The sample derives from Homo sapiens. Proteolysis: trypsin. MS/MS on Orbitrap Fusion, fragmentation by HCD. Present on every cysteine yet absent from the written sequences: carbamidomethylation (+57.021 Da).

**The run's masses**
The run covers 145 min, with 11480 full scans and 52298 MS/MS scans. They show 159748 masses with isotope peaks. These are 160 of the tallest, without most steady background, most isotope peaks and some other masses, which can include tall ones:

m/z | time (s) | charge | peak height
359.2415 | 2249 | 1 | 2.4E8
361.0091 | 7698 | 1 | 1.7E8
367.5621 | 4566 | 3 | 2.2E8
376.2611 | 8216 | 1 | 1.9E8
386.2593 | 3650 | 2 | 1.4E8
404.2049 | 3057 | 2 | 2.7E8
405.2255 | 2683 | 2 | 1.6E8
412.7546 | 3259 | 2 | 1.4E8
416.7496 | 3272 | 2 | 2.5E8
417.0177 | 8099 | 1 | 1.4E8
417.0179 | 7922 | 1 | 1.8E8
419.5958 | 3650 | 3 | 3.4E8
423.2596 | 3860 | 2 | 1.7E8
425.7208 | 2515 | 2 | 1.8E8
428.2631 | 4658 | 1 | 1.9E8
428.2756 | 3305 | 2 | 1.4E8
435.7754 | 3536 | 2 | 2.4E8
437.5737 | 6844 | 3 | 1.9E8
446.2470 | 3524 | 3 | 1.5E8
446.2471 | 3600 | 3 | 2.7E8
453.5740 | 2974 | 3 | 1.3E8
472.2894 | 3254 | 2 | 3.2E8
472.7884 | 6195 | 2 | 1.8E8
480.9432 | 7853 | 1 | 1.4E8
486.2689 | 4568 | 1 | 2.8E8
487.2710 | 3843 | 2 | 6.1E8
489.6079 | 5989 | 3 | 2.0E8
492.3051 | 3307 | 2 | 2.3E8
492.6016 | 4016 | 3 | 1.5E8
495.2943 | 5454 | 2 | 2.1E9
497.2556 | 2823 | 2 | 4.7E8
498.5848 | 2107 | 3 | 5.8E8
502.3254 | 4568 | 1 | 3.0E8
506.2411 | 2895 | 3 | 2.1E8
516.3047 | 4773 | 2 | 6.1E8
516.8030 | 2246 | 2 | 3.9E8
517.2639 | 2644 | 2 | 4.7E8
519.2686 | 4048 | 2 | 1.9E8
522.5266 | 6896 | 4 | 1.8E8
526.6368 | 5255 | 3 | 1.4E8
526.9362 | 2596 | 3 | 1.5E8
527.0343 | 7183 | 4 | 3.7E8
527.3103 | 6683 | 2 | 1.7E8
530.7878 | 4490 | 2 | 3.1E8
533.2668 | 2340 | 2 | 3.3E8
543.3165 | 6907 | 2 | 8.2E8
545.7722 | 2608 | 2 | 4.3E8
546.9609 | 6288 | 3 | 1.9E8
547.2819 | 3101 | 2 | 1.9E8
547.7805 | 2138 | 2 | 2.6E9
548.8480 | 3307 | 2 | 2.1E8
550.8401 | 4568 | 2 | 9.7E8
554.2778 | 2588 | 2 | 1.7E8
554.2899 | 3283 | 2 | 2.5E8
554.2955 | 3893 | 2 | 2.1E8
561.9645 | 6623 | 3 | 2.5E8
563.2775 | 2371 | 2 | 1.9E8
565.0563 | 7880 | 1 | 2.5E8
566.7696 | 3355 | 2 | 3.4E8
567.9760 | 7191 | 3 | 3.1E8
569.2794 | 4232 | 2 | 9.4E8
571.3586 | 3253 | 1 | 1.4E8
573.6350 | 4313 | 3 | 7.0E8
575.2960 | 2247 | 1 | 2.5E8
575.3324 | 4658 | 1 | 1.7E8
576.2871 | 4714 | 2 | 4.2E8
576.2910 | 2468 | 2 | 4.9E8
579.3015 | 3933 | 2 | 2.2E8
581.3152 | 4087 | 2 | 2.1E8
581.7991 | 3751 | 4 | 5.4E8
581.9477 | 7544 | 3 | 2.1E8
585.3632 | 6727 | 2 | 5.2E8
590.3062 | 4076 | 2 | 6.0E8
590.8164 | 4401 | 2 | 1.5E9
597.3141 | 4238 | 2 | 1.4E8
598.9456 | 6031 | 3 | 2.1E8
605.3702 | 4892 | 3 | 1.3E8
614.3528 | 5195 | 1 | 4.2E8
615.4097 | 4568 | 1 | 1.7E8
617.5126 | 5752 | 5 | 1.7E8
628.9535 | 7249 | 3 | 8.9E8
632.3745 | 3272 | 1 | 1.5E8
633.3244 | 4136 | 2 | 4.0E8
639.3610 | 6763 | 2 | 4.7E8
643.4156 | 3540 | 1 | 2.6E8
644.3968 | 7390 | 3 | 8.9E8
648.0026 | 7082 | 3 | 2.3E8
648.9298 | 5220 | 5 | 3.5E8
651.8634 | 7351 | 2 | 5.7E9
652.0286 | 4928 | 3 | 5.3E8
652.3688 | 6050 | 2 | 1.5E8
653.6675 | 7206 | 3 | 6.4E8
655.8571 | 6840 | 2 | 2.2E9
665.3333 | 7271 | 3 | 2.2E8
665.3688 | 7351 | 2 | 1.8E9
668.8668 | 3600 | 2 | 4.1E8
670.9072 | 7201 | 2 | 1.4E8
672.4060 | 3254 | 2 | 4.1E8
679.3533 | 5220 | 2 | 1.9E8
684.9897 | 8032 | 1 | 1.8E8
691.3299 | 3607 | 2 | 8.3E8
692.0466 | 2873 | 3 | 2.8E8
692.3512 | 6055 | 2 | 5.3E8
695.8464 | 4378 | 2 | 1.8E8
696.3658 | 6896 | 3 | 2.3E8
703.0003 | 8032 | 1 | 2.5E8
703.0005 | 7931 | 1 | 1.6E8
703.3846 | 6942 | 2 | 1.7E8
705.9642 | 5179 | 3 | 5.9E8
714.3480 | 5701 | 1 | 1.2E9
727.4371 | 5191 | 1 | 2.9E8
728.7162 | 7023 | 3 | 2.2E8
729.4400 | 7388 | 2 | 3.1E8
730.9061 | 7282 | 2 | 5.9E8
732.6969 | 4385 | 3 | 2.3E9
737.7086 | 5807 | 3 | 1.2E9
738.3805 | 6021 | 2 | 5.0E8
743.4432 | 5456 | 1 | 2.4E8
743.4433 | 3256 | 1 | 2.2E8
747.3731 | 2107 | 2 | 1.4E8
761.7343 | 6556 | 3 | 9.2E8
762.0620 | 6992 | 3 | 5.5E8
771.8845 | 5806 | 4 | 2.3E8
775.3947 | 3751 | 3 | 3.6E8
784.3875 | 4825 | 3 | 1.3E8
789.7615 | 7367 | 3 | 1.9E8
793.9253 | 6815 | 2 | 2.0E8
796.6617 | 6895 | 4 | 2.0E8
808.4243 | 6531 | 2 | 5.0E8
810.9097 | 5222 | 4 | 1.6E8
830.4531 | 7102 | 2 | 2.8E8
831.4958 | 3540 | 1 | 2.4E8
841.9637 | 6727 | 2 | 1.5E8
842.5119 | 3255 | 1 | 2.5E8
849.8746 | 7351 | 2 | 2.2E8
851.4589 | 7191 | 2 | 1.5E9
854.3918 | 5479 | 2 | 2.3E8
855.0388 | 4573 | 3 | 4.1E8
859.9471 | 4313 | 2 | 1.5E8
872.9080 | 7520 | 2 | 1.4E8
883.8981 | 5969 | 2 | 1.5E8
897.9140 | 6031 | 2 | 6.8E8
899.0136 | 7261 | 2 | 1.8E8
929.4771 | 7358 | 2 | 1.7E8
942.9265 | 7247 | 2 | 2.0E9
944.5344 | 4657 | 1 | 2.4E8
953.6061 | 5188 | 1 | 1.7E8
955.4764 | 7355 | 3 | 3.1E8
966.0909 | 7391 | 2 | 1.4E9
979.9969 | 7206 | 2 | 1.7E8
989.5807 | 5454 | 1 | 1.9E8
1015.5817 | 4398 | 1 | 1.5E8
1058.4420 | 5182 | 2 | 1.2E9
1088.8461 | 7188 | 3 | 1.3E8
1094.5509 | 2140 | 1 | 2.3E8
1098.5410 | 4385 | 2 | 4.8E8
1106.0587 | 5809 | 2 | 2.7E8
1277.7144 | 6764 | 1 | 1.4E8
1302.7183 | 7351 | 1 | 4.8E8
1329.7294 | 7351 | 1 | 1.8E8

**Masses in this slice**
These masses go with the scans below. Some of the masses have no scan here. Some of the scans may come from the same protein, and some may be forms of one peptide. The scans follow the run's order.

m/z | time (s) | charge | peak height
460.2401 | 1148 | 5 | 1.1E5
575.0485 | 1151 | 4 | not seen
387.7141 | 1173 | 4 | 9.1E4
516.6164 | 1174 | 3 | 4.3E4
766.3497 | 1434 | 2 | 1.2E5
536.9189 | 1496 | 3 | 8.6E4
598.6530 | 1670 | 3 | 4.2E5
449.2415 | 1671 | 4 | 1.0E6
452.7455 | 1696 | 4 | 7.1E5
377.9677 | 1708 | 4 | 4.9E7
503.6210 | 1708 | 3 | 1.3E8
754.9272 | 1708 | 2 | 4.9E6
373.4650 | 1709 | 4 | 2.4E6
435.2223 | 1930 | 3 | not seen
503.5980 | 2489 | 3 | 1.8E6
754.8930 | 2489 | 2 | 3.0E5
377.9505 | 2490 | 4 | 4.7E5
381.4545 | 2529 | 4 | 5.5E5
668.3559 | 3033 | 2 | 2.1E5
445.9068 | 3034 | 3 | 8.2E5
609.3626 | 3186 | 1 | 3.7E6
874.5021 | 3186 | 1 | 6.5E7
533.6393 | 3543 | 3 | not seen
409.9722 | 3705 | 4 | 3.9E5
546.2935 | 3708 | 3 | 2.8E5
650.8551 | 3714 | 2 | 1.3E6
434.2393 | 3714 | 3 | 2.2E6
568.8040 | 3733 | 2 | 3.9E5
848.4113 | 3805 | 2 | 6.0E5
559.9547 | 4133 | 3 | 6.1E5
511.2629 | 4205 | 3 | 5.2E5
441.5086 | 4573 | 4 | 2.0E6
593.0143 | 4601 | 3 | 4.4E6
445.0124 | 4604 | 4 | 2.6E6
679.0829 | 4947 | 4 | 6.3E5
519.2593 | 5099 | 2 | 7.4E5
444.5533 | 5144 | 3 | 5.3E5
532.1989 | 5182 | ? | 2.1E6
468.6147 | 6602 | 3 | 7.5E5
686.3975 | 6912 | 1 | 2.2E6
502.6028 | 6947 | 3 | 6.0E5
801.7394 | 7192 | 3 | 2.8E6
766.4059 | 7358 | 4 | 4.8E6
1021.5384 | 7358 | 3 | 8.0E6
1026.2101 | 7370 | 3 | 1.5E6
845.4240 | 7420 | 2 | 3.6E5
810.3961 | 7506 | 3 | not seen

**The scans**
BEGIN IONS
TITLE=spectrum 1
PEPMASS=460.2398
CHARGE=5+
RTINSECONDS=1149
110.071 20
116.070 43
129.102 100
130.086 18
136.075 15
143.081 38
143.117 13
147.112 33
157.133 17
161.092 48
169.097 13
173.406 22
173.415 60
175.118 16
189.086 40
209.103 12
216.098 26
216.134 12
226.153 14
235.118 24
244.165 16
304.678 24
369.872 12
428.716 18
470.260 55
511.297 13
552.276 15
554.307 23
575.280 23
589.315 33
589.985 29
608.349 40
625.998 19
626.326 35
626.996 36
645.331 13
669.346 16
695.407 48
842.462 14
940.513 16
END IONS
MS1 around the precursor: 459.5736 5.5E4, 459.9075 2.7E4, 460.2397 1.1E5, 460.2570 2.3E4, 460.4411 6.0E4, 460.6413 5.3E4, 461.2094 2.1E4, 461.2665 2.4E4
Suggested sequence: STSQQGEESKKPAPPHPHLNK
ID confidence: strong, 90%
Annotation: 129.102 is y1-H2O+; 470.260 is y8++; 161.092 is a2+; 189.086 is b2+; 608.349 is y5+; 589.315 is y16+++; 147.112 is y1+; 304.678 is y5++; 554.307 is y10++; 110.071 is immonium H; 130.086 is y1-NH3+; 842.462 is y7+; 511.297 is y4+; 369.872 is y10+++

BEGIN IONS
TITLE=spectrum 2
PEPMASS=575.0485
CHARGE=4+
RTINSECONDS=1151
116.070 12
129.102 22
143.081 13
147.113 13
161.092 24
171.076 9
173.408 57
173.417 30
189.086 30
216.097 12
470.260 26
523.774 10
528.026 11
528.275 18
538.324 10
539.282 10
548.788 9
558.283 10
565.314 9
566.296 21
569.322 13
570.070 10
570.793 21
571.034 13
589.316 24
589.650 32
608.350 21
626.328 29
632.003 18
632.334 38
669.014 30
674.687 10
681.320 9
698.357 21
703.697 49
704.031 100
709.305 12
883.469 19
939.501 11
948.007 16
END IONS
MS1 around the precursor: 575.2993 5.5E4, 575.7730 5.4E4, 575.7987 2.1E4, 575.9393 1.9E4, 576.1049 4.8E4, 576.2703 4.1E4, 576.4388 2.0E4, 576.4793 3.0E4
The same neutral mass as scan 1, at another charge and at about the same time. Shared peaks include scan 1's b2+, y1+, y5+, y8++ and y16+++.
Suggested sequence: STSQQGEESKKPAPPHPHLNK
ID confidence: strong, 90%
Annotation: 704.031 is y19+++ isotope; 703.697 is y19+++; 632.334 is y17+++ isotope; 589.650 is y16+++ isotope; 189.086 is b2+; 470.260 is y8++; 161.092 is a2+; 589.316 is y16+++; 129.102 is y1-H2O+; 570.793 is parent-NH3++++; 608.350 is y5+; 883.469 is y16++; 528.275 is y19++++ isotope; 632.003 is y17+++; 147.113 is y1+; 528.026 is y19++++; 674.687 is y18+++; 171.076 is b2-H2O+

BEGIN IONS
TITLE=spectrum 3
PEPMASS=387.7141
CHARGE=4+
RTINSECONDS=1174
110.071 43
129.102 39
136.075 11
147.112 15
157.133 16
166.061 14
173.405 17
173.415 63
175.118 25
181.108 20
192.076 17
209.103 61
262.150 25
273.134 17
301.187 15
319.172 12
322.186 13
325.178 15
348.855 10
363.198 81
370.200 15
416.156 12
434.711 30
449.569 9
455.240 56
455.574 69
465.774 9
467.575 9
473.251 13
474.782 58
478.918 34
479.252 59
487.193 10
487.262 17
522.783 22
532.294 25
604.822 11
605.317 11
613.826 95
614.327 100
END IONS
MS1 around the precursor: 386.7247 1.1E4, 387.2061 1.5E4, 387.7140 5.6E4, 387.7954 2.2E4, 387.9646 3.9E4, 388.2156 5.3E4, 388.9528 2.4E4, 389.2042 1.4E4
Suggested sequence: LAHYN[+0.9840]KRSTITSR
ID confidence: very strong, 98%
Annotation: 614.327 is y10++ isotope; 613.826 is y10++; 363.198 is y3+; 455.574 is y11+++ isotope; 209.103 is int. AH; 474.782 is y8++; 455.240 is y11+++; 110.071 is immonium H; 478.918 is y12+++; 532.294 is y9++; 175.118 is y1+; 262.150 is y2+; 181.108 is int. AH-CO; 487.262 is int. N[+0.9840]KRS; 157.133 is a2+; 322.186 is b3+; 416.156 is int. HYN[+0.9840]; 604.822 is y10-H2O++; 605.317 is y10-NH3++; 136.075 is immonium Y; 487.193 is int. AHYN[+0.9840]; 465.774 is y8-H2O++

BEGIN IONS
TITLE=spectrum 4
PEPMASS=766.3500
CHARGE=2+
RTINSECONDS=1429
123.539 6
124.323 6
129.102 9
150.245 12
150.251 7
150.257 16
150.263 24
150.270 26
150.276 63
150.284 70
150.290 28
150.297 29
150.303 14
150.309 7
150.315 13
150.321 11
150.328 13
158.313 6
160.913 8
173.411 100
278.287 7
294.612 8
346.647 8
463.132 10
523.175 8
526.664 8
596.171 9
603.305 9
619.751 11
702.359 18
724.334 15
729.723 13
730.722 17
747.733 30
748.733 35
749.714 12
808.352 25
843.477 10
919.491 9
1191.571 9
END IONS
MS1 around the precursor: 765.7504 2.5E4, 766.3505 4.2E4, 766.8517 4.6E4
Suggested sequence: VCRGHNFCAEGPK
ID confidence: weak, 60%
Also possible: other, weak, 40%
Annotation: 808.352 is y7+; 724.334 is b6+; 129.102 is y1-H2O+

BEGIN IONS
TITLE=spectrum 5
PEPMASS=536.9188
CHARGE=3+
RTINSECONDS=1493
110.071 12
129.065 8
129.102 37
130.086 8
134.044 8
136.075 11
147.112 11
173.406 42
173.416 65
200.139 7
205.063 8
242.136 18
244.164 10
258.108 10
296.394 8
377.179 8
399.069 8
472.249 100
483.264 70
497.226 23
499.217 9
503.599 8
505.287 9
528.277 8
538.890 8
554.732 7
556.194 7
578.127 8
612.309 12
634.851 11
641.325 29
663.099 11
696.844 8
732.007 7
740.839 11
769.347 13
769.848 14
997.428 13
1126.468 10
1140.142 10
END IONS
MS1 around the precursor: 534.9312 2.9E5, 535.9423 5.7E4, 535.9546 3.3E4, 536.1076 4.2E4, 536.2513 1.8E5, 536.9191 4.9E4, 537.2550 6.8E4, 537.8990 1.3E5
Suggested sequence: AGEGRPN[+0.9840]GEGAEPGPGR
ID confidence: moderate, 70%
Also possible: other, very weak, 30%
Annotation: 483.264 is y5+; 242.136 is y5++; 769.848 is y16++ isotope; 769.347 is y16++; 997.428 is b11+; 612.309 is y6+; 740.839 is y15++; 1126.468 is b12+; 258.108 is b3+; 499.217 is b11++; 129.065 is b2+; 554.732 is b12-H2O++

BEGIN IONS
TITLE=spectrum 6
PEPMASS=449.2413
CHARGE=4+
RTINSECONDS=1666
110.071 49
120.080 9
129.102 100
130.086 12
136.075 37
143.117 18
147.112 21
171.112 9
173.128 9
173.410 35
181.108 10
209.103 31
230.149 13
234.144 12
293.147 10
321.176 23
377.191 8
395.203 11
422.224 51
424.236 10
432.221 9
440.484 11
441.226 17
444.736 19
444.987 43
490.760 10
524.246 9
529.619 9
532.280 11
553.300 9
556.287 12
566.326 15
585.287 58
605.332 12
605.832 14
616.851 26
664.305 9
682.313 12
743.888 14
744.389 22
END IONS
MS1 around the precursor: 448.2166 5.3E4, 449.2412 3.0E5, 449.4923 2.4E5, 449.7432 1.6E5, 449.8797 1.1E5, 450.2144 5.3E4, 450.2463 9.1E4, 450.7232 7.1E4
Suggested sequence: HAVSEGTKAVTKYTSSK
ID confidence: very strong, 99%
Annotation: 129.102 is y1-H2O+; 585.287 is y5+; 422.224 is y4+; 110.071 is immonium H; 444.987 is parent-NH3++++; 136.075 is immonium Y; 209.103 is b2+; 321.176 is y3+; 744.389 is y14++ isotope; 147.112 is y1+; 444.736 is parent-H2O++++; 143.117 is int. AV-CO; 441.226 is b9++; 605.832 is b12++ isotope; 743.888 is y14++; 230.149 is int. TK; 234.144 is y2+; 682.313 is b7+; 130.086 is y1-NH3+; 605.332 is b12++; 532.280 is b11-H2O++; 395.203 is b4+; 293.147 is y5++; 424.236 is y12+++; 490.760 is b10++; 181.108 is a2+; 171.112 is int. AV; 664.305 is b7-H2O+; 524.246 is b5+; 432.221 is b9-H2O++; 377.191 is b4-H2O+

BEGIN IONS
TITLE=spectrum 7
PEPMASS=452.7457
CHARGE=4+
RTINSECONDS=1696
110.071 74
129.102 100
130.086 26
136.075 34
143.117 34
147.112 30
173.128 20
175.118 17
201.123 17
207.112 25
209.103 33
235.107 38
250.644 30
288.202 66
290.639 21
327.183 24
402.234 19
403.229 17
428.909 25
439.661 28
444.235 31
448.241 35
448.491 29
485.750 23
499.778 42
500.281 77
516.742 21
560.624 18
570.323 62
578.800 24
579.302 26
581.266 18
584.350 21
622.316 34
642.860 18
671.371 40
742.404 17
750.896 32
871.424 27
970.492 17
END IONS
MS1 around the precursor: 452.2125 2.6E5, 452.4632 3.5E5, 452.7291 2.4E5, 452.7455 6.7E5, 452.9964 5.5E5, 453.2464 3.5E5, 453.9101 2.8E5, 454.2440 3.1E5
Suggested sequence: HAVSEGTKAVTK[+14.0157]YTSSK
ID confidence: very weak, 30%
Also possible: HAVSEGTK[+14.0157]AVTKYTSSK, very weak, 5%; other, moderate, 65%
Annotation (first sequence): 129.102 is y1-H2O+; 110.071 is immonium H; 499.778 is y9++; 448.241 is parent-H2O++++; 136.075 is immonium Y; 209.103 is b2+; 750.896 is y14++; 147.112 is y1+; 448.491 is parent-NH3++++; 130.086 is y1-NH3+; 428.909 is y12+++; 642.860 is y12++; 581.266 is b6+

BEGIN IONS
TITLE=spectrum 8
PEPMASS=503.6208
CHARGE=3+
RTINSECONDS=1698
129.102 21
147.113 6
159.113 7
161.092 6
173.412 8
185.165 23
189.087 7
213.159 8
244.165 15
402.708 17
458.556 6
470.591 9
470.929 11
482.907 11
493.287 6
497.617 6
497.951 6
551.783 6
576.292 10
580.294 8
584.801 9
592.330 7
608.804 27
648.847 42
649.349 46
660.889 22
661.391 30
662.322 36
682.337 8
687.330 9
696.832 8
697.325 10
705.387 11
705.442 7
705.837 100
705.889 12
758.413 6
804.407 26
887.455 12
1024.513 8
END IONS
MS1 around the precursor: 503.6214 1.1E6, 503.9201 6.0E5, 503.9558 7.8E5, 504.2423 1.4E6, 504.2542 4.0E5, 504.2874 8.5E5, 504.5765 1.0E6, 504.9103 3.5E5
Suggested sequence: VLKQVHPDTGISSK
ID confidence: very strong, 99%
Annotation: 649.349 is y12++ isotope; 648.847 is y12++; 804.407 is y8+; 185.165 is a2+; 129.102 is y1-H2O+; 402.708 is y8++; 705.889 is y13++ isotope; 705.387 is y13++; 576.292 is y11-NH3++; 584.801 is y11++; 213.159 is b2+; 705.442 is b6+; 592.330 is y6+; 147.113 is y1+; 161.092 is y3++; 493.287 is int. KQVH; 497.951 is parent-H2O+++ isotope; 497.617 is parent-H2O+++

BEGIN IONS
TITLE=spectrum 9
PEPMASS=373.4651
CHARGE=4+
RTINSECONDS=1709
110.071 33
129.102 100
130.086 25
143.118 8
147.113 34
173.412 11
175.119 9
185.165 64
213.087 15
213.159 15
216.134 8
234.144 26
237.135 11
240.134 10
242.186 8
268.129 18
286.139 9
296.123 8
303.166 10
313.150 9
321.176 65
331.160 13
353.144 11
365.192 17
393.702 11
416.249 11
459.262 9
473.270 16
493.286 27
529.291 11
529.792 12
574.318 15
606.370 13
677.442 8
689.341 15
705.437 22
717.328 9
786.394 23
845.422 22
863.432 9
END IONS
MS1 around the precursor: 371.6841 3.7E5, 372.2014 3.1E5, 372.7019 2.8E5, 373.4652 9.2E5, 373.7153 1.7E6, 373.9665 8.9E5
Suggested sequence: VLKQVHPDT[-18.0106]GISSK
ID confidence: very weak, 30%
Also possible: VLKQVHPDTGIS[-18.0106]SK, very weak, 30%; other, weak, 40%
Annotation (first sequence): 129.102 is y1-H2O+; 321.176 is y3+; 185.165 is a2+; 147.113 is y1+; 110.071 is immonium H; 493.286 is int. KQVH; 234.144 is y2+; 130.086 is y1-NH3+; 786.394 is y8+; 705.437 is b6+; 365.192 is int. QVH; 473.270 is y5-H2O+; 574.318 is y6+; 689.341 is y7+; 213.087 is int. PD; 213.159 is b2+; 529.792 is b10++ isotope; 529.291 is b10++; 237.135 is int. VH; 353.144 is int. PDT[-18.0106]G; 393.702 is y8++; 416.249 is y4-H2O+; 303.166 is y3-H2O+; 459.262 is b8++; 296.123 is int. PDT[-18.0106]; 216.134 is y2-H2O+; 677.442 is a6+; 242.186 is int. LK

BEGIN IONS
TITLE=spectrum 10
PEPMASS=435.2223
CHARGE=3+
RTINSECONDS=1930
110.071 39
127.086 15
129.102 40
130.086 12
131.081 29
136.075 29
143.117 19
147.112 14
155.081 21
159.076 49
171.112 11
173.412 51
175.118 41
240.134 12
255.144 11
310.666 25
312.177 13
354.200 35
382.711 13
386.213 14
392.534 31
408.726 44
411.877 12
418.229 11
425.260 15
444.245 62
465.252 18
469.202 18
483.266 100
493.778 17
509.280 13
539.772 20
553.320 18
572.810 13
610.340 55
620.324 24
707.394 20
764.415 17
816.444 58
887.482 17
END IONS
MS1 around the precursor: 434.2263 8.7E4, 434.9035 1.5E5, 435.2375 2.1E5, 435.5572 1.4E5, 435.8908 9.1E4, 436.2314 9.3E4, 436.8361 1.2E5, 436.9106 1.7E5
Suggested sequence: AGPGGEAGPGGALHR
ID confidence: very strong, 99%
Annotation: 610.340 is y6+; 175.118 is y1+; 110.071 is immonium H; 354.200 is y7++; 392.534 is y13+++; 539.772 is y12++; 707.394 is y7+; 469.202 is b6+; 553.320 is y5+; 764.415 is y8+; 425.260 is y3+; 382.711 is y8++; 312.177 is y2+; 418.229 is y9++
Probably mixed in: TGSAVAPVHPPNR/3 at m/z 434.90, with 159.076 is b2+; 386.213 is y3+; 483.266 is y4+; 620.324 is y5+; 816.444 is y7+; 887.482 is y8+

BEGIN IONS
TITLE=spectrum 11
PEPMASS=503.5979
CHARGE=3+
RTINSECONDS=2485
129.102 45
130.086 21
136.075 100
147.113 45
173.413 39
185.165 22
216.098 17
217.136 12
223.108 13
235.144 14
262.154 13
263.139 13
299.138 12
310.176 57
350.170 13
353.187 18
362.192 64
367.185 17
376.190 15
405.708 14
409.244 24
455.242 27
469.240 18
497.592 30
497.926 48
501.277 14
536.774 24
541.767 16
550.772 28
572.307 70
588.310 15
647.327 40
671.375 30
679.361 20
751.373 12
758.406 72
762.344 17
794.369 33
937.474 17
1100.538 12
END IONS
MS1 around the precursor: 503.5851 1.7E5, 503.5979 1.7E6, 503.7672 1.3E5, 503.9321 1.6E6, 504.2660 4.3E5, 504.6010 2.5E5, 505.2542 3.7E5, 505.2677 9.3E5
Suggested sequence: SRKESYSVYVYK
ID confidence: very strong, 99%
Annotation: 136.075 is immonium Y; 758.406 is y6+; 572.307 is y4+; 310.176 is y2+; 497.926 is parent-H2O+++ isotope; 129.102 is y1-H2O+; 147.113 is y1+; 497.592 is parent-H2O+++; 671.375 is y5+; 550.772 is b9++; 409.244 is y3+; 130.086 is y1-NH3+; 469.240 is b8++; 367.185 is b6-H2O++; 937.474 is b8+; 541.767 is b9-H2O++; 376.190 is b6++; 588.310 is b5+; 501.277 is b4+; 235.144 is int. VY-CO; 263.139 is int. VY; 350.170 is int. YSV; 751.373 is b6+; 1100.538 is b9+

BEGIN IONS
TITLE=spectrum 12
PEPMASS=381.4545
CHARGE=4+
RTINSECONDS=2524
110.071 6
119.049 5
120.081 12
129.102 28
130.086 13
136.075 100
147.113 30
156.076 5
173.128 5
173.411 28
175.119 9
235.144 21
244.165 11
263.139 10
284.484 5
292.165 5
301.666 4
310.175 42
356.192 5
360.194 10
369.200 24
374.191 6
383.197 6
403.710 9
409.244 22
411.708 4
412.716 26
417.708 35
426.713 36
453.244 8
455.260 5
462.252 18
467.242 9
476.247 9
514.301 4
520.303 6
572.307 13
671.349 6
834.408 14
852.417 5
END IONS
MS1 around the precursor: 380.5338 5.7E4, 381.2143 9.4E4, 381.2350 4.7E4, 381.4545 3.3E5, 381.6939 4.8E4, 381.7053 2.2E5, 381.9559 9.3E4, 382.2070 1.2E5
Against scan 11, this peptide measures about 14.02 Da heavier. Shared peaks include scan 11's y1+, y2+, y3+ and y4+. Shifted by that mass, divided by the ion's charge: that scan's b6++ to 383.197, b8++ to 476.247.
Suggested sequence: SRK[+14.0157]ESYSVYVYK
ID confidence: weak, 60%
Also possible: SR[+14.0157]KESYSVYVYK, very weak, 20%; SRKE[+14.0157]SYSVYVYK, very weak, 10%
Annotation (first sequence): 136.075 is immonium Y; 310.175 is y2+; 426.713 is b7++; 417.708 is b7-H2O++; 147.113 is y1+; 129.102 is y1-H2O+; 409.244 is y3+; 235.144 is int. VY-CO; 834.408 is b7-H2O+; 572.307 is y4+; 130.086 is y1-NH3+; 263.139 is int. VY; 467.242 is b8-H2O++; 476.247 is b8++; 374.191 is b6-H2O++; 383.197 is b6++; 292.165 is y2-H2O+; 852.417 is b7+; 301.666 is b5++

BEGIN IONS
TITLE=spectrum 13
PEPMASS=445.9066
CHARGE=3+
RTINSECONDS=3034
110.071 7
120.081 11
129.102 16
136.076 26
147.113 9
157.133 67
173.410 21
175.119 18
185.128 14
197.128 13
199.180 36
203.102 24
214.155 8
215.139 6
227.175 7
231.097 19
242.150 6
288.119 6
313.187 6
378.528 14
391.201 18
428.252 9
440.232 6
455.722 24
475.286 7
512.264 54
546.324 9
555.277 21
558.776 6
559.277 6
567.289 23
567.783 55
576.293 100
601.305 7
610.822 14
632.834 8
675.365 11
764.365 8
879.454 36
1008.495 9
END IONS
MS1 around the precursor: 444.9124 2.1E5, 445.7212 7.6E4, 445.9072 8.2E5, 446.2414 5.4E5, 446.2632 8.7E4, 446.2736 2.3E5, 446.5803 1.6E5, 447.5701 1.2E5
Suggested sequence: AIQLEYSEARR
ID confidence: very strong, 99%
Annotation: 576.293 is y9++; 157.133 is a2+; 567.783 is y9-NH3++; 512.264 is y8++; 136.076 is immonium Y; 455.722 is y7++; 567.289 is y9-H2O++; 175.119 is y1+; 391.201 is y6++; 185.128 is b2+; 632.834 is y10++; 214.155 is int. IQ-CO; 764.365 is y6-NH3+; 601.305 is y5-NH3+; 242.150 is int. IQ; 288.119 is int. SEA; 313.187 is b3+; 440.232 is parent-NH3+++
Probably mixed in: IITEGFEAAKEK/3 at m/z 445.91, with 147.113 is y1+; 227.175 is b2+; 475.286 is y4+; 546.324 is y5+; 675.365 is y6+; 879.454 is y8+; 1008.495 is y9+

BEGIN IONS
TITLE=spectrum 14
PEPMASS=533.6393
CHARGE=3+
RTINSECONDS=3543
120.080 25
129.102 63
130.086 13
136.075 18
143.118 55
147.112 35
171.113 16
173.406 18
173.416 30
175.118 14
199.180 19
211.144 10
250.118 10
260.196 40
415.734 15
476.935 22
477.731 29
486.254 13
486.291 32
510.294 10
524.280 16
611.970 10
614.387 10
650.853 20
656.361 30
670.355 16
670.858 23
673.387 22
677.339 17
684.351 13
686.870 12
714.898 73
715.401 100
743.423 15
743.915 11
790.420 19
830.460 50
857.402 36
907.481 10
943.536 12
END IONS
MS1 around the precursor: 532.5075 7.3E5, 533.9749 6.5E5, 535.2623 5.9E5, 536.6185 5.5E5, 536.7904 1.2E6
Suggested sequence: AVKDELLSEKPEIK
ID confidence: very strong, 99%
Annotation: 715.401 is y12++ isotope; 714.898 is y12++; 129.102 is y1-H2O+; 143.118 is a2+; 830.460 is y7+; 260.196 is y2+; 147.112 is y1+; 486.291 is y4+; 656.361 is b6+; 670.858 is b12++ isotope; 476.935 is y12+++; 650.853 is y11++; 670.355 is b12++; 171.113 is b2+; 743.423 is y6+; 415.734 is y7++; 130.086 is y1-NH3+; 486.254 is int. KDEL; 943.536 is y8+; 614.387 is y5+

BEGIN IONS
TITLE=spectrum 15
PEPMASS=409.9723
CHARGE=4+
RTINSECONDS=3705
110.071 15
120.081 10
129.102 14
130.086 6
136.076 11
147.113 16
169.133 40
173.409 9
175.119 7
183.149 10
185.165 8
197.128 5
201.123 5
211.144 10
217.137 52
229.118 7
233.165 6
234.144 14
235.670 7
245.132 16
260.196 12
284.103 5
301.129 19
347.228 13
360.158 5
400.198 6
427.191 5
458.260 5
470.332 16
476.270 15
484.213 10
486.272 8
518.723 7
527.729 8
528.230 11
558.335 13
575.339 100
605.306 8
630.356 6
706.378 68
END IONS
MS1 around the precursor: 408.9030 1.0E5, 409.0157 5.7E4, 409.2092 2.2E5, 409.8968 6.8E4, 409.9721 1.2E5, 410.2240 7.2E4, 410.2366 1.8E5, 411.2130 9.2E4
Suggested sequence: YHVMANHNSLPILK
ID confidence: very strong, 99%
Annotation: 301.129 is b2+; 147.113 is y1+; 470.332 is y4+; 110.071 is immonium H; 129.102 is y1-H2O+; 260.196 is y2+; 136.076 is immonium Y; 484.213 is b8++; 527.729 is b9++; 235.670 is y4++; 518.723 is b9-H2O++; 130.086 is y1-NH3+; 400.198 is b3+; 427.191 is b7++

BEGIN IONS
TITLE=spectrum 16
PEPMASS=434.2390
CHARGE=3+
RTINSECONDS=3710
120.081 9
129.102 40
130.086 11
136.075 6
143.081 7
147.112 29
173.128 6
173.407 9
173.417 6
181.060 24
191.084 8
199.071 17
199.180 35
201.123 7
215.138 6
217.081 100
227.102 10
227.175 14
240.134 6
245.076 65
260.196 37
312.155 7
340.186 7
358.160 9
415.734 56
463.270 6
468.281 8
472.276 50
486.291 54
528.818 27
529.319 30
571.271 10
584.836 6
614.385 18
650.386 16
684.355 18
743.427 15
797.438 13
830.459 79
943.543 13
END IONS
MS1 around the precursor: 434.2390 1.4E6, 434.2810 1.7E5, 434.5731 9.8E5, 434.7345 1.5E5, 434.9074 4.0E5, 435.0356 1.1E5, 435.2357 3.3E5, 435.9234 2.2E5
Compared with scan 14, this peptide measures about 298.20 Da lighter. Recurring here: scan 14's y1+, y2+, y4+, y5+, y6+, y7+, y7++ and y8+. Moved by the same mass: scan 14's b6+ to 358.160 (b3+ here).
Suggested sequence: DELLSEKPEIK
ID confidence: very strong, 99%
Annotation: 217.081 is a2+; 830.459 is y7+; 245.076 is b2+; 415.734 is y7++; 486.291 is y4+; 472.276 is y8++; 129.102 is y1-H2O+; 260.196 is y2+; 199.180 is int. LL-CO; 529.319 is y9++ isotope; 147.112 is y1+; 528.818 is y9++; 614.385 is y5+; 743.427 is y6+; 227.175 is int. LL; 943.543 is y8+; 130.086 is y1-NH3+; 227.102 is int. PE; 358.160 is b3+; 468.281 is y4-H2O+; 340.186 is int. PEI; 201.123 is int. LS; 173.128 is int. LS-CO; 463.270 is y8-H2O++

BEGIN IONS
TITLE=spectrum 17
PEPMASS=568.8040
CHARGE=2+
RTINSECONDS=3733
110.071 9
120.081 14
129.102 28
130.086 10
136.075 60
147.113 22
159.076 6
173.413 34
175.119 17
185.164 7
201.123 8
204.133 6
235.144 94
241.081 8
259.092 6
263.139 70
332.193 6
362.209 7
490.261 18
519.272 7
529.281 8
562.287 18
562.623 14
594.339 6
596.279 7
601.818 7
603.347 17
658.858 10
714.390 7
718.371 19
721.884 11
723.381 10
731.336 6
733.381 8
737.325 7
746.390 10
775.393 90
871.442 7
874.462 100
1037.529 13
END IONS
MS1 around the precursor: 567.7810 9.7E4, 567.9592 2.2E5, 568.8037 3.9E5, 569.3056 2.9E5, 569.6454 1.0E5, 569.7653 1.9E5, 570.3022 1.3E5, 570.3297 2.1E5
Suggested sequence: VYVGN[+0.9840]LGTGAGK
ID confidence: very strong, 99%
Annotation: 874.462 is y10+; 235.144 is a2+; 775.393 is y9+; 263.139 is b2+; 136.075 is immonium Y; 129.102 is y1-H2O+; 147.113 is y1+; 718.371 is y8+; 490.261 is y6+; 603.347 is y7+; 1037.529 is y11+; 130.086 is y1-NH3+; 519.272 is y11++; 362.209 is b3+; 204.133 is y2+; 159.076 is int. GT; 332.193 is y4+

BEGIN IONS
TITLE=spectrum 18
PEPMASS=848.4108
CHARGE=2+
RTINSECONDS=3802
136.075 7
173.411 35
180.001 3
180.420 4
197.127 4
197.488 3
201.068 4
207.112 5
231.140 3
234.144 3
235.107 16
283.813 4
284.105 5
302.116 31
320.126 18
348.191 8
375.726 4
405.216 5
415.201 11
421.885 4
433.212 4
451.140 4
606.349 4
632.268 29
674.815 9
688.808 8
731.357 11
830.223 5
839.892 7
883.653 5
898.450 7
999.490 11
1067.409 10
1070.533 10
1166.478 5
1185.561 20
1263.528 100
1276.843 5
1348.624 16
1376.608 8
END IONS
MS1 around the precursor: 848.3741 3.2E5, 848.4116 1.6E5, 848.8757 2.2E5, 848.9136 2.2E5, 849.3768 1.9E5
Suggested sequence: YALYDATYETK[+14.0157]ESK
ID confidence: moderate, 75%
Also possible: YALYDATYETKE[+14.0157]SK, very weak, 10%; other, very weak, 15%
Annotation (first sequence): 1185.561 is y10+; 1348.624 is y11+; 235.107 is b2+; 731.357 is y12++; 999.490 is y8+; 1070.533 is y9+; 674.815 is y11++; 348.191 is b3+; 839.892 is parent-NH3++; 898.450 is y7+; 136.075 is immonium Y; 207.112 is a2+; 606.349 is y5+; 234.144 is y2+

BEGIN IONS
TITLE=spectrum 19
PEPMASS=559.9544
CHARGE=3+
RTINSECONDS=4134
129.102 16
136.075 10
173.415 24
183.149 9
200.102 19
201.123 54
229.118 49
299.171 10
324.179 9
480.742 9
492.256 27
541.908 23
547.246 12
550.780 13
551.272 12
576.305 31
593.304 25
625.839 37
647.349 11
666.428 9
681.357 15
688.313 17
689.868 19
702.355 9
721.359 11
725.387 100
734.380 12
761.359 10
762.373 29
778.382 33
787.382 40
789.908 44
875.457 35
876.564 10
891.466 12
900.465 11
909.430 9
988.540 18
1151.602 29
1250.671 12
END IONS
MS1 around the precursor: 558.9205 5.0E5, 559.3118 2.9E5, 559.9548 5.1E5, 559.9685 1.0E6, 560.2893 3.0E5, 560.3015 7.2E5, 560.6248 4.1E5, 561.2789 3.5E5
Suggested sequence: KEIDDSVLGQTGPYR
ID confidence: strong, 90%
Annotation: 787.382 is b7+; 778.382 is y7+; 492.256 is y4+; 593.304 is y5+; 688.313 is b6+; 891.466 is y8+; 721.359 is y6+; 900.465 is b8+; 136.075 is immonium Y; 761.359 is y7-NH3+; 299.171 is int. LGQ
Probably mixed in: VEAQVYILSKEEGGR/3 at m/z 559.97, with 229.118 is b2+; 547.246 is y5+; 762.373 is y7+; 875.457 is y8+; 988.540 is y9+; 1151.602 is y10+; 1250.671 is y11+

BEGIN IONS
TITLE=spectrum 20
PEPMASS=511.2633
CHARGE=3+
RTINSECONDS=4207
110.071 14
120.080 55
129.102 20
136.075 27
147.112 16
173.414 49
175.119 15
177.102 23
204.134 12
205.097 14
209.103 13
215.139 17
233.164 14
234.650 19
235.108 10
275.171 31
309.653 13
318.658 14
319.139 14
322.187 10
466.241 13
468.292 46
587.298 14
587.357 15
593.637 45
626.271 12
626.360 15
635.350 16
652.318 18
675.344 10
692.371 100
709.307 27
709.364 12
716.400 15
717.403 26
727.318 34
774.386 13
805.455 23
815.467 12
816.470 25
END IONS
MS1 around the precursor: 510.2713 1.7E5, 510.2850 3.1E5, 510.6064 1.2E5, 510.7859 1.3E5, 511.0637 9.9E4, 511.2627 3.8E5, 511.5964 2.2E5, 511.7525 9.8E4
Suggested sequence: AHLGSCTLGNFVAGK
ID confidence: very strong, 99%
Annotation: 692.371 is y7+; 120.080 is immonium F; 727.318 is b7+; 275.171 is y3+; 709.307 is b7-H2O+; 805.455 is y8+; 129.102 is y1-H2O+; 215.139 is int. TL; 635.350 is y6+; 147.112 is y1+; 110.071 is immonium H; 319.139 is int. GNF; 466.241 is b5+; 209.103 is b2+; 204.134 is y2+; 626.271 is b6+; 675.344 is y7-NH3+; 322.187 is b3+

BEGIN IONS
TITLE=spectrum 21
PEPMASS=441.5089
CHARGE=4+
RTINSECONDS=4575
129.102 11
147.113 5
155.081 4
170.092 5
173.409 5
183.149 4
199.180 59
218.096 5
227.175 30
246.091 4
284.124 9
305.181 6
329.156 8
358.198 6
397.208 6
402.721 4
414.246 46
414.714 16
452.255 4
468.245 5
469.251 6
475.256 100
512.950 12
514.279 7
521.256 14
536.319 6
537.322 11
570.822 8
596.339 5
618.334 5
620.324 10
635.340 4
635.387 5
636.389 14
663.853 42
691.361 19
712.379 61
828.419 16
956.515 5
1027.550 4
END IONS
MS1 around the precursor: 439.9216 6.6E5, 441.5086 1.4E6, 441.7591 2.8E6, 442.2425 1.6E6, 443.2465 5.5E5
Suggested sequence: LLLPGELAKHAVSEGTK
ID confidence: very strong, 99%
Annotation: 475.256 is y14+++; 712.379 is y14++; 199.180 is a2+; 663.853 is y13++; 227.175 is b2+; 691.361 is y7+; 414.714 is y8++; 828.419 is y8+; 521.256 is y5+; 512.950 is y15+++; 129.102 is y1-H2O+; 620.324 is y6+; 284.124 is int. PGE; 570.822 is y11++; 514.279 is y10++; 305.181 is y3+; 397.208 is int. LPGE; 596.339 is int. PGELAK; 147.113 is y1+; 468.245 is int. PGELA; 956.515 is y9+; 155.081 is int. PG; 1027.550 is y10+; 635.340 is y12++

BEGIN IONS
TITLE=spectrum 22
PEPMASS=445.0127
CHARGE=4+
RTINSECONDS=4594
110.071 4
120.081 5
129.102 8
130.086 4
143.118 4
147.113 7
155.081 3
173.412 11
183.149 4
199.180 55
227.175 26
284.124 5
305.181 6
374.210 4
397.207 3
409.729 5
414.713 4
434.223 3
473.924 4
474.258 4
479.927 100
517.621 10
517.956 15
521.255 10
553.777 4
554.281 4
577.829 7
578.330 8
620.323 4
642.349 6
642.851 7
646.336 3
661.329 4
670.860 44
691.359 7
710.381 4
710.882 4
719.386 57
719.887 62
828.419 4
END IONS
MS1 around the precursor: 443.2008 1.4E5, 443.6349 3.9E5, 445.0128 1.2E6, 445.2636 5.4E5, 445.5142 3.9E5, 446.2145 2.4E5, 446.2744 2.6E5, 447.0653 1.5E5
Relative to scan 21, this peptide measures about 14.02 Da heavier. Recurring here: scan 21's b2+, y1+, y3+, y5+, y6+, y7+, y8+ and y8++. Moved by the same mass, divided by the ion's charge: scan 21's y11++ to 577.829, y12++ to 642.349, y13++ to 670.860, y14++ to 719.386, y14+++ to 479.927.
Suggested sequence: LLLPGELAK[+14.0157]HAVSEGTK
ID confidence: strong, 85%
Also possible: other, very weak, 15%
Annotation: 479.927 is y14+++; 719.887 is y14++ isotope; 719.386 is y14++; 199.180 is a2+; 670.860 is y13++; 227.175 is b2+; 517.956 is y15+++ isotope; 521.255 is y5+; 517.621 is y15+++; 578.330 is y11++ isotope; 129.102 is y1-H2O+; 147.113 is y1+; 642.851 is y12++ isotope; 577.829 is y11++; 691.359 is y7+; 305.181 is y3+; 642.349 is y12++; 284.124 is int. PGE; 620.323 is y6+; 828.419 is y8+; 130.086 is y1-NH3+; 710.882 is y14-H2O++ isotope; 110.071 is immonium H; 414.713 is y8++; 710.381 is y14-H2O++; 397.207 is int. LPGE; 155.081 is int. PG; 434.223 is y4+

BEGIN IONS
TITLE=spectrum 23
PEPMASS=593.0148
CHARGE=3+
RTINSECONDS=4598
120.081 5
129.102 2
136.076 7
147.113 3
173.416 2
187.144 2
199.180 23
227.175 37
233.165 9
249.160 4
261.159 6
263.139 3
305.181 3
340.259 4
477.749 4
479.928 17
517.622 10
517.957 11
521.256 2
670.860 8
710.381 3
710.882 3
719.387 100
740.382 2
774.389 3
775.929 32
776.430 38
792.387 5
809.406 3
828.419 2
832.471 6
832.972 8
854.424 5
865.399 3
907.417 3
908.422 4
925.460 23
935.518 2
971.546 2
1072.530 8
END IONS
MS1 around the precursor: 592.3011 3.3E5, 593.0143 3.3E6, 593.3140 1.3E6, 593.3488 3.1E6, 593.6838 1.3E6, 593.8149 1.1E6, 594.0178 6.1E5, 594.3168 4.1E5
Same neutral mass as scan 22, at another charge and at about the same time. Recurring here: scan 22's y1+, y3+, y5+, y8+, y13++, y14++, y14+++ and y15+++.
Suggested sequence: LLLPGELAK[+14.0157]HAVSEGTK
ID confidence: moderate, 75%
Also possible: LLLPGE[+14.0157]LAKHAVSEGTK, very weak, 10%; other, very weak, 15%
Annotation (first sequence): 719.387 is y14++; 776.430 is y15++ isotope; 227.175 is b2+; 775.929 is y15++; 199.180 is a2+; 479.928 is y14+++; 517.957 is y15+++ isotope; 517.622 is y15+++; 670.860 is y13++; 832.972 is y16++ isotope; 832.471 is y16++; 340.259 is b3+; 710.882 is y14-H2O++ isotope; 710.381 is y14-H2O++; 305.181 is y3+; 147.113 is y1+; 521.256 is y5+; 828.419 is y8+; 129.102 is y1-H2O+

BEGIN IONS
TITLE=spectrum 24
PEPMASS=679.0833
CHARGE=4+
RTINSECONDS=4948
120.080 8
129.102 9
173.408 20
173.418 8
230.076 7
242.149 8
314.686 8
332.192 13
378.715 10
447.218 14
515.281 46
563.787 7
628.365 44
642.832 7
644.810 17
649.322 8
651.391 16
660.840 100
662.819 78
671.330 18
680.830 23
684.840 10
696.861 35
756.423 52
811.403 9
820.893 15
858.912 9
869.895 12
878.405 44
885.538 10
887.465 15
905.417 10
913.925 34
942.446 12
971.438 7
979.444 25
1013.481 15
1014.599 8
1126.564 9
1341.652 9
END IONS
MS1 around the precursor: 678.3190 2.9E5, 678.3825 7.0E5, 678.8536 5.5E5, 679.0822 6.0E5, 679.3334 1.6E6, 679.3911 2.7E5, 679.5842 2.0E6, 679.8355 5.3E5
Suggested sequence: KDSALIQMADGNQSQLAMNHLN[+0.9840]GQK
ID confidence: very strong, 98%
Annotation: 662.819 is y12-NH3++; 756.423 is b7+; 515.281 is b5+; 878.405 is y16++; 628.365 is b6+; 913.925 is y17++; 979.444 is y18++; 671.330 is y12++; 1013.481 is y9+; 887.465 is b8+; 820.893 is y15++; 447.218 is y4+; 332.192 is y3+; 942.446 is y8+; 869.895 is y16-NH3++; 905.417 is y17-NH3++; 378.715 is b7++; 129.102 is y1-H2O+; 811.403 is y7+; 1126.564 is y10+; 1341.652 is y12+; 314.686 is b6++; 242.149 is int. IQ; 563.787 is y10++

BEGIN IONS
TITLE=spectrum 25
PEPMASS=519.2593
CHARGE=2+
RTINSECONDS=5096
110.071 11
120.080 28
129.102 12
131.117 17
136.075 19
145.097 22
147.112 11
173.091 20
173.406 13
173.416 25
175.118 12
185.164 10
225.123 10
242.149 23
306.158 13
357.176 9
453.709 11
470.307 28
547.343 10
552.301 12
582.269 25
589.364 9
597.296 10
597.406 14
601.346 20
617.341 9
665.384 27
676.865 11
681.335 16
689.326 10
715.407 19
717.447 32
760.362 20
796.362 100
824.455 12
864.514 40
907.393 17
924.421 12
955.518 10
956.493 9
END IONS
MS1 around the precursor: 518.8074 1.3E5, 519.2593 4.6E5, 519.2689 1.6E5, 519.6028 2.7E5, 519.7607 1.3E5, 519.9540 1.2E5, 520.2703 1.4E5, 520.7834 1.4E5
Suggested sequence: LQDVFEMR
ID confidence: very strong, 99%
Annotation: 796.362 is y6+; 120.080 is immonium F; 582.269 is y4+; 242.149 is b2+; 907.393 is y7-NH3+; 681.335 is y5+; 306.158 is y2+; 924.421 is y7+; 175.118 is y1+; 453.709 is y7-H2O++; 225.123 is b2-NH3+; 357.176 is b3+

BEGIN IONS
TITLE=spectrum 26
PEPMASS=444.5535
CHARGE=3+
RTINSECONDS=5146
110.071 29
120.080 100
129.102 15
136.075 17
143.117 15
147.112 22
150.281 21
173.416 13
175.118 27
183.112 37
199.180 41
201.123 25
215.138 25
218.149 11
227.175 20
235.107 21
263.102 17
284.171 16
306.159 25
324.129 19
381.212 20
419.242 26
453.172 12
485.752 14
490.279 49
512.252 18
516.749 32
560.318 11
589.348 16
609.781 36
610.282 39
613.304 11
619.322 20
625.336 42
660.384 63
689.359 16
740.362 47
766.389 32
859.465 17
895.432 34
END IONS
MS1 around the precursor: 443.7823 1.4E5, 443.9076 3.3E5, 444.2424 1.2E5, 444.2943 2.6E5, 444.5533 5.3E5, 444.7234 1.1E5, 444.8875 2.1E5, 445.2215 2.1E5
Suggested sequence: LGEHEFEALMR
ID confidence: very strong, 99%
Annotation: 120.080 is immonium F; 490.279 is y4+; 610.282 is y10++ isotope; 609.781 is y10++; 895.432 is y7+; 766.389 is y6+; 516.749 is y8++; 110.071 is immonium H; 175.118 is y1+; 419.242 is y3+; 306.159 is y2+; 619.322 is y5+; 324.129 is int. GEH; 143.117 is a2+; 453.172 is int. GEHE

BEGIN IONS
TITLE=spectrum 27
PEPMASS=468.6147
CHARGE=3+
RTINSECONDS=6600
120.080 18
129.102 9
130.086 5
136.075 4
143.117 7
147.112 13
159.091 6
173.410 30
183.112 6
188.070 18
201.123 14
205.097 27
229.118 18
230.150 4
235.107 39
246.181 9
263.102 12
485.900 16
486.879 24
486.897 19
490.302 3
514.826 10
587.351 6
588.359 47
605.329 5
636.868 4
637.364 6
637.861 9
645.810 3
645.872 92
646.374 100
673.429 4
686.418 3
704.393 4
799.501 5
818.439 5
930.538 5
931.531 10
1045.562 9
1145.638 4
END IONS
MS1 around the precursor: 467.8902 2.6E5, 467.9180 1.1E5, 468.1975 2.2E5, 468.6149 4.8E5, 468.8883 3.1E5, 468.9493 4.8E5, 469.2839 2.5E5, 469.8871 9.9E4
Suggested sequence: IDFSK[+14.0157]LVNLNVK
ID confidence: strong, 90%
Annotation: 646.374 is y11++ isotope; 645.872 is y11++; 588.359 is y10++; 235.107 is int. FS; 120.080 is immonium F; 229.118 is b2+; 201.123 is a2+; 147.112 is y1+; 263.102 is int. DF; 931.531 is b8+; 514.826 is y9++; 637.861 is y11-NH3++ isotope; 129.102 is y1-H2O+; 246.181 is y2+; 637.364 is y11-NH3++; 587.351 is y5+; 799.501 is y7+; 605.329 is b5+; 130.086 is y1-NH3+; 230.150 is int. SK[+14.0157]; 636.868 is y11-H2O++; 686.418 is y6+; 490.302 is int. FSK[+14.0157]L

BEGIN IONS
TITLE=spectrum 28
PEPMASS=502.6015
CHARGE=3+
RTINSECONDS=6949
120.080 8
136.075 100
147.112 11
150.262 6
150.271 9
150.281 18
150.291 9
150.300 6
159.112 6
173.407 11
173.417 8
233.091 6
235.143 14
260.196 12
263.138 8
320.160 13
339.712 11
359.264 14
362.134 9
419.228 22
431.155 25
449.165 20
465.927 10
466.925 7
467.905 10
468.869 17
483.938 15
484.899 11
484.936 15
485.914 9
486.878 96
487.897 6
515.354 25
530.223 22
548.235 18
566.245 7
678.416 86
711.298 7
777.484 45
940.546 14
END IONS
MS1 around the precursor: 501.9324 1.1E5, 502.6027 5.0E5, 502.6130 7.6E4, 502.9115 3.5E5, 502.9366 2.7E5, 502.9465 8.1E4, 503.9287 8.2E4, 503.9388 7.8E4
Suggested sequence: ESYSVYVYK[+27.9949]VLK
ID confidence: strong, 90%
Annotation: 136.075 is immonium Y; 678.416 is y5+; 777.484 is y6+; 515.354 is y4+; 419.228 is int. VYK[+27.9949]; 449.165 is b4-H2O+; 548.235 is b5-H2O+; 235.143 is int. VY-CO; 359.264 is y3+; 940.546 is y7+; 320.160 is int. YK[+27.9949]; 260.196 is y2+; 339.712 is y5++; 147.112 is y1+; 362.134 is b3-H2O+; 263.138 is int. VY; 566.245 is b5+; 711.298 is b6-H2O+

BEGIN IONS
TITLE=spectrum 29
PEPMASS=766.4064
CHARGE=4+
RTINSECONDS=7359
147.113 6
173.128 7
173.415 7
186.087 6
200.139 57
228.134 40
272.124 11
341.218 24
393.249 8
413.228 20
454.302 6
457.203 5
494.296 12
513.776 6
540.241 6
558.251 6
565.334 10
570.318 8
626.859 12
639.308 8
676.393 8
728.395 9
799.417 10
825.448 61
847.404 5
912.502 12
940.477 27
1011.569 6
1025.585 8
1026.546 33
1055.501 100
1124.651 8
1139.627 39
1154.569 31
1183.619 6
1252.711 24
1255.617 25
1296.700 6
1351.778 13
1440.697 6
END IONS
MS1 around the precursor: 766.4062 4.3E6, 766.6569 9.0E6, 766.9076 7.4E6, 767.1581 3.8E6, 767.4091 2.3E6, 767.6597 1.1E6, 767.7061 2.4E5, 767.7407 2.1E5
Suggested sequence: NIILEEGKEILVGDVGQTVDDPYATFVK
ID confidence: very strong, 99%
Annotation: 1055.501 is y9+; 825.448 is y7+; 200.139 is a2+; 228.134 is b2+; 1139.627 is b10+; 1026.546 is b9+; 1154.569 is y10+; 940.477 is y8+; 1255.617 is y11+; 341.218 is b3+; 1252.711 is b11+; 413.228 is y7++; 1351.778 is b12+; 626.859 is b11++; 494.296 is y4+; 272.124 is int. VGD; 565.334 is y5+; 728.395 is y6+; 570.318 is b10++; 676.393 is b12++; 393.249 is y3+; 513.776 is b9++; 1440.697 is y13+; 454.302 is b4+; 186.087 is int. GQ; 147.113 is y1+; 847.404 is y16-H2O++

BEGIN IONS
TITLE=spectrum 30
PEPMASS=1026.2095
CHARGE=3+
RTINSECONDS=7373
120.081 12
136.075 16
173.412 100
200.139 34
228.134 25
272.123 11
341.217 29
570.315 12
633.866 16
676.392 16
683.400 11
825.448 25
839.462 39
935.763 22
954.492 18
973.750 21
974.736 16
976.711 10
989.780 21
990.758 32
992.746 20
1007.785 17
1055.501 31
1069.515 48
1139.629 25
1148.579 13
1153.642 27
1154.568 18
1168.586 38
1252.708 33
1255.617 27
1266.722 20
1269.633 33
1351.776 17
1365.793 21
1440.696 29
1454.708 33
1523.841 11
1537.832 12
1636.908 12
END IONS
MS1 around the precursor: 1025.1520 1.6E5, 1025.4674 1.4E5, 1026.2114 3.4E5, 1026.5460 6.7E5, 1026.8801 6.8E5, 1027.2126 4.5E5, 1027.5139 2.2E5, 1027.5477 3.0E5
Suggested sequence: NIILEEGKEILVGDVGQTVDDPYATFVK[+14.0157]
ID confidence: very weak, 15%
Also possible: NIILEEGK[+14.0157]EILVGDVGQTVDDPYATFVK, very weak, 10%; other, moderate, 75%
Annotation (first sequence): 1069.515 is y9+; 839.462 is y7+; 1168.586 is y10+; 200.139 is a2+; 1454.708 is y13+; 1252.708 is b11+; 1269.633 is y11+; 341.217 is b3+; 228.134 is b2+; 1139.629 is b10+; 954.492 is y8+; 1351.776 is b12+; 676.392 is b12++; 136.075 is immonium Y; 120.081 is immonium F; 570.315 is b10++; 272.123 is int. VGD; 1523.841 is b14+

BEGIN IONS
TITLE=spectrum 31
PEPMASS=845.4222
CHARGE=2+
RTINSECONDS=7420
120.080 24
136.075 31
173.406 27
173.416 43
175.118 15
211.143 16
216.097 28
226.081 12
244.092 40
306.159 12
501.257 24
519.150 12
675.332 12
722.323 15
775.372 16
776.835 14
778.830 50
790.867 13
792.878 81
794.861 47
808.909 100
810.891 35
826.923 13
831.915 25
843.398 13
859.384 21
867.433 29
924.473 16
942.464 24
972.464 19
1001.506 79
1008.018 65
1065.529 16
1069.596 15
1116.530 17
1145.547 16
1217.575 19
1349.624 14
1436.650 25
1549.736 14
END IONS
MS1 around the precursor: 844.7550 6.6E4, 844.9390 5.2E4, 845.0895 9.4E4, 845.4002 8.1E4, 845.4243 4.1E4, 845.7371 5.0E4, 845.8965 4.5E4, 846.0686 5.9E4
Suggested sequence: VPLYTDPQEVLEMR
ID confidence: moderate, 70%
Also possible: other, very weak, 30%
Annotation: 1001.506 is y8+; 136.075 is immonium Y; 501.257 is y8++; 1217.575 is y10+; 1116.530 is y9+; 175.118 is y1+; 306.159 is y2+

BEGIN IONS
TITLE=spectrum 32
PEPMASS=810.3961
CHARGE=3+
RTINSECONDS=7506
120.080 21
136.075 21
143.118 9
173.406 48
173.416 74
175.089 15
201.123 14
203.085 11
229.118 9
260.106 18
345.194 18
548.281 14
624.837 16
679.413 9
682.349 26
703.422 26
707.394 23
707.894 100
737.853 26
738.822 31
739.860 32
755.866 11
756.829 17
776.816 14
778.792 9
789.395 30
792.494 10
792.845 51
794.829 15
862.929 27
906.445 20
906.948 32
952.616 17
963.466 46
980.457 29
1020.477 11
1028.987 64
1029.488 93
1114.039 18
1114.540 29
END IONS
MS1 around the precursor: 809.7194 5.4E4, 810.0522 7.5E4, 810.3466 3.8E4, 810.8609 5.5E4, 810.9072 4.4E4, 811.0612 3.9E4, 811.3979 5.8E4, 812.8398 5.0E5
Suggested sequence: AMGIMNSFVN[+0.9840]DIFERIAGEASR
ID confidence: strong, 90%
Annotation: 1029.488 is y18++ isotope; 1028.987 is y18++; 963.466 is y17++; 739.860 is y13++; 906.948 is y16++ isotope; 789.395 is y14++; 1114.540 is y20++ isotope; 862.929 is y15++; 682.349 is y12++; 120.080 is immonium F; 906.445 is y16++; 1114.039 is y20++; 260.106 is b3+; 624.837 is y11++; 175.089 is a2+; 1020.477 is y18-NH3++; 203.085 is b2+

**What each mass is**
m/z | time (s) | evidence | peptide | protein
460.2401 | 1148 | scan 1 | STSQQGEESKKPAPPHPHLNK | SYN3
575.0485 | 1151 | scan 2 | STSQQGEESKKPAPPHPHLNK | SYN3
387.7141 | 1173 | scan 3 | LAHYN[+0.9840]KRSTITSR | H2BC9 (or a close relative)
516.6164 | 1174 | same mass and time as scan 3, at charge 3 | LAHYN[+0.9840]KRSTITSR | H2BC9 (or a close relative)
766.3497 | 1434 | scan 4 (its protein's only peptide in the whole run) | VCRGHNFCAEGPK (uncertain) | NELL1, if the peptide is right (rests on one peptide)
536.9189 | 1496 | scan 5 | AGEGRPN[+0.9840]GEGAEPGPGR (uncertain) | ZNF219, if the peptide is right
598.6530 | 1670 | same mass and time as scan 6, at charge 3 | HAVSEGTKAVTKYTSSK | H2BC9 (or a close relative)
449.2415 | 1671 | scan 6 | HAVSEGTKAVTKYTSSK | H2BC9 (or a close relative)
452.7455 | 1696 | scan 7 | HAVSEGTKAVTK[+14.0157]YTSSK (only a guess) | H2BC9 (or a close relative), if the peptide is right
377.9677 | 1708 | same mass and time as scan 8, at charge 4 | VLKQVHPDTGISSK | H2BC9 (or a close relative)
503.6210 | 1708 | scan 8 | VLKQVHPDTGISSK | H2BC9 (or a close relative)
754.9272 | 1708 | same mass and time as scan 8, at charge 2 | VLKQVHPDTGISSK | H2BC9 (or a close relative)
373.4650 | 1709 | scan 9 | VLKQVHPDT[-18.0106]GISSK (only a guess) | H2BC9 (or a close relative), if the peptide is right
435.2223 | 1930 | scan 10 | AGPGGEAGPGGALHR | ZNF219
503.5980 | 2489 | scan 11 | SRKESYSVYVYK | H2BC9 (or a close relative)
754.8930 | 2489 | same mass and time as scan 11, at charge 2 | SRKESYSVYVYK | H2BC9 (or a close relative)
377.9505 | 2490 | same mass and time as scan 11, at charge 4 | SRKESYSVYVYK | H2BC9 (or a close relative)
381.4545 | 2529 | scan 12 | SRK[+14.0157]ESYSVYVYK (site uncertain) | H2BC9 (or a close relative)
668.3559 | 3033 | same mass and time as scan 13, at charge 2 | AIQLEYSEARR | PSMD3
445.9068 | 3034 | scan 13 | AIQLEYSEARR | PSMD3
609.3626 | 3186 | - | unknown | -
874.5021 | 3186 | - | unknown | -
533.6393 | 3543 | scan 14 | AVKDELLSEKPEIK | NFIB
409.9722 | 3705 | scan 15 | YHVMANHNSLPILK | ZNF512
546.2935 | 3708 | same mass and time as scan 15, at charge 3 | YHVMANHNSLPILK | ZNF512
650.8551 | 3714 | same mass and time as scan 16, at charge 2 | DELLSEKPEIK | NFIB
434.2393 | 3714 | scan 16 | DELLSEKPEIK | NFIB
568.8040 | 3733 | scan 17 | VYVGN[+0.9840]LGTGAGK | SRSF7
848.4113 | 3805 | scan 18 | YALYDATYETK[+14.0157]ESK (site uncertain) | CFL1 (or a close relative)
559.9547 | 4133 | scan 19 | KEIDDSVLGQTGPYR | TIMM44
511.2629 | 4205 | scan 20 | AHLGSCTLGNFVAGK | ZNF512
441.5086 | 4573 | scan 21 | LLLPGELAKHAVSEGTK | H2BC9 (or a close relative)
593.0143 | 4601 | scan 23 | LLLPGELAK[+14.0157]HAVSEGTK (site uncertain) | H2BC9 (or a close relative)
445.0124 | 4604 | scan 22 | LLLPGELAK[+14.0157]HAVSEGTK | H2BC9 (or a close relative)
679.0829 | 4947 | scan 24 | KDSALIQMADGNQSQLAMNHLN[+0.9840]GQK | PTBP2
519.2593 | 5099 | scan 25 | LQDVFEMR | BRD4 (or a close relative)
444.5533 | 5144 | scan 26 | LGEHEFEALMR | ADD2
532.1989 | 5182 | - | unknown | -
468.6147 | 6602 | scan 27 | IDFSK[+14.0157]LVNLNVK | PTBP2
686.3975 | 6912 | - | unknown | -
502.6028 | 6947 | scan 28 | ESYSVYVYK[+27.9949]VLK | H2BC9 (or a close relative)
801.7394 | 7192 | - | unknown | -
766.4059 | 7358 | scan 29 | NIILEEGKEILVGDVGQTVDDPYATFVK | CFL1
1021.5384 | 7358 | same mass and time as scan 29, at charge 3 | NIILEEGKEILVGDVGQTVDDPYATFVK | CFL1
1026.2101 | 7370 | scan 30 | NIILEEGKEILVGDVGQTVDDPYATFVK[+14.0157] (only a guess) | CFL1, if the peptide is right
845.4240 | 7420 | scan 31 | VPLYTDPQEVLEMR (uncertain) | ADD2, if the peptide is right
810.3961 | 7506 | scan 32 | AMGIMNSFVN[+0.9840]DIFERIAGEASR | H2BC9 (or a close relative)

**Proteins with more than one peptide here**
- Scans 3, 6, 8, 11, 12, 21, 22, 23, 28 and 32: 7 peptides of Histone H2B type 1-H (H2BC9, Q93079). These scans cover residues 33-93 and 101-126 of its 126 residues. Each could also come from a close relative. Scans 7 and 9 may belong here too.
- Scans 14 and 16: 2 peptides of Nuclear factor 1 B-type (NFIB, O00712). These scans cover residues 56-69 of its 420 residues.
- Scans 15 and 20: 2 peptides of Zinc finger protein 512 (ZNF512, Q96ME7). These scans cover residues 214-227 and 425-439 of its 567 residues.
- Scans 18 and 29: 2 peptides of Cofilin-1 (CFL1, P23528). These scans cover residues 46-73 and 82-95 of its 166 residues. 1 of the peptides could also come from a close relative. Scan 30 may belong here too.
- Scans 24 and 27: 2 peptides of Polypyrimidine tract-binding protein 2 (PTBP2, Q9UKA9). These scans cover residues 252-263 and 375-399 of its 531 residues.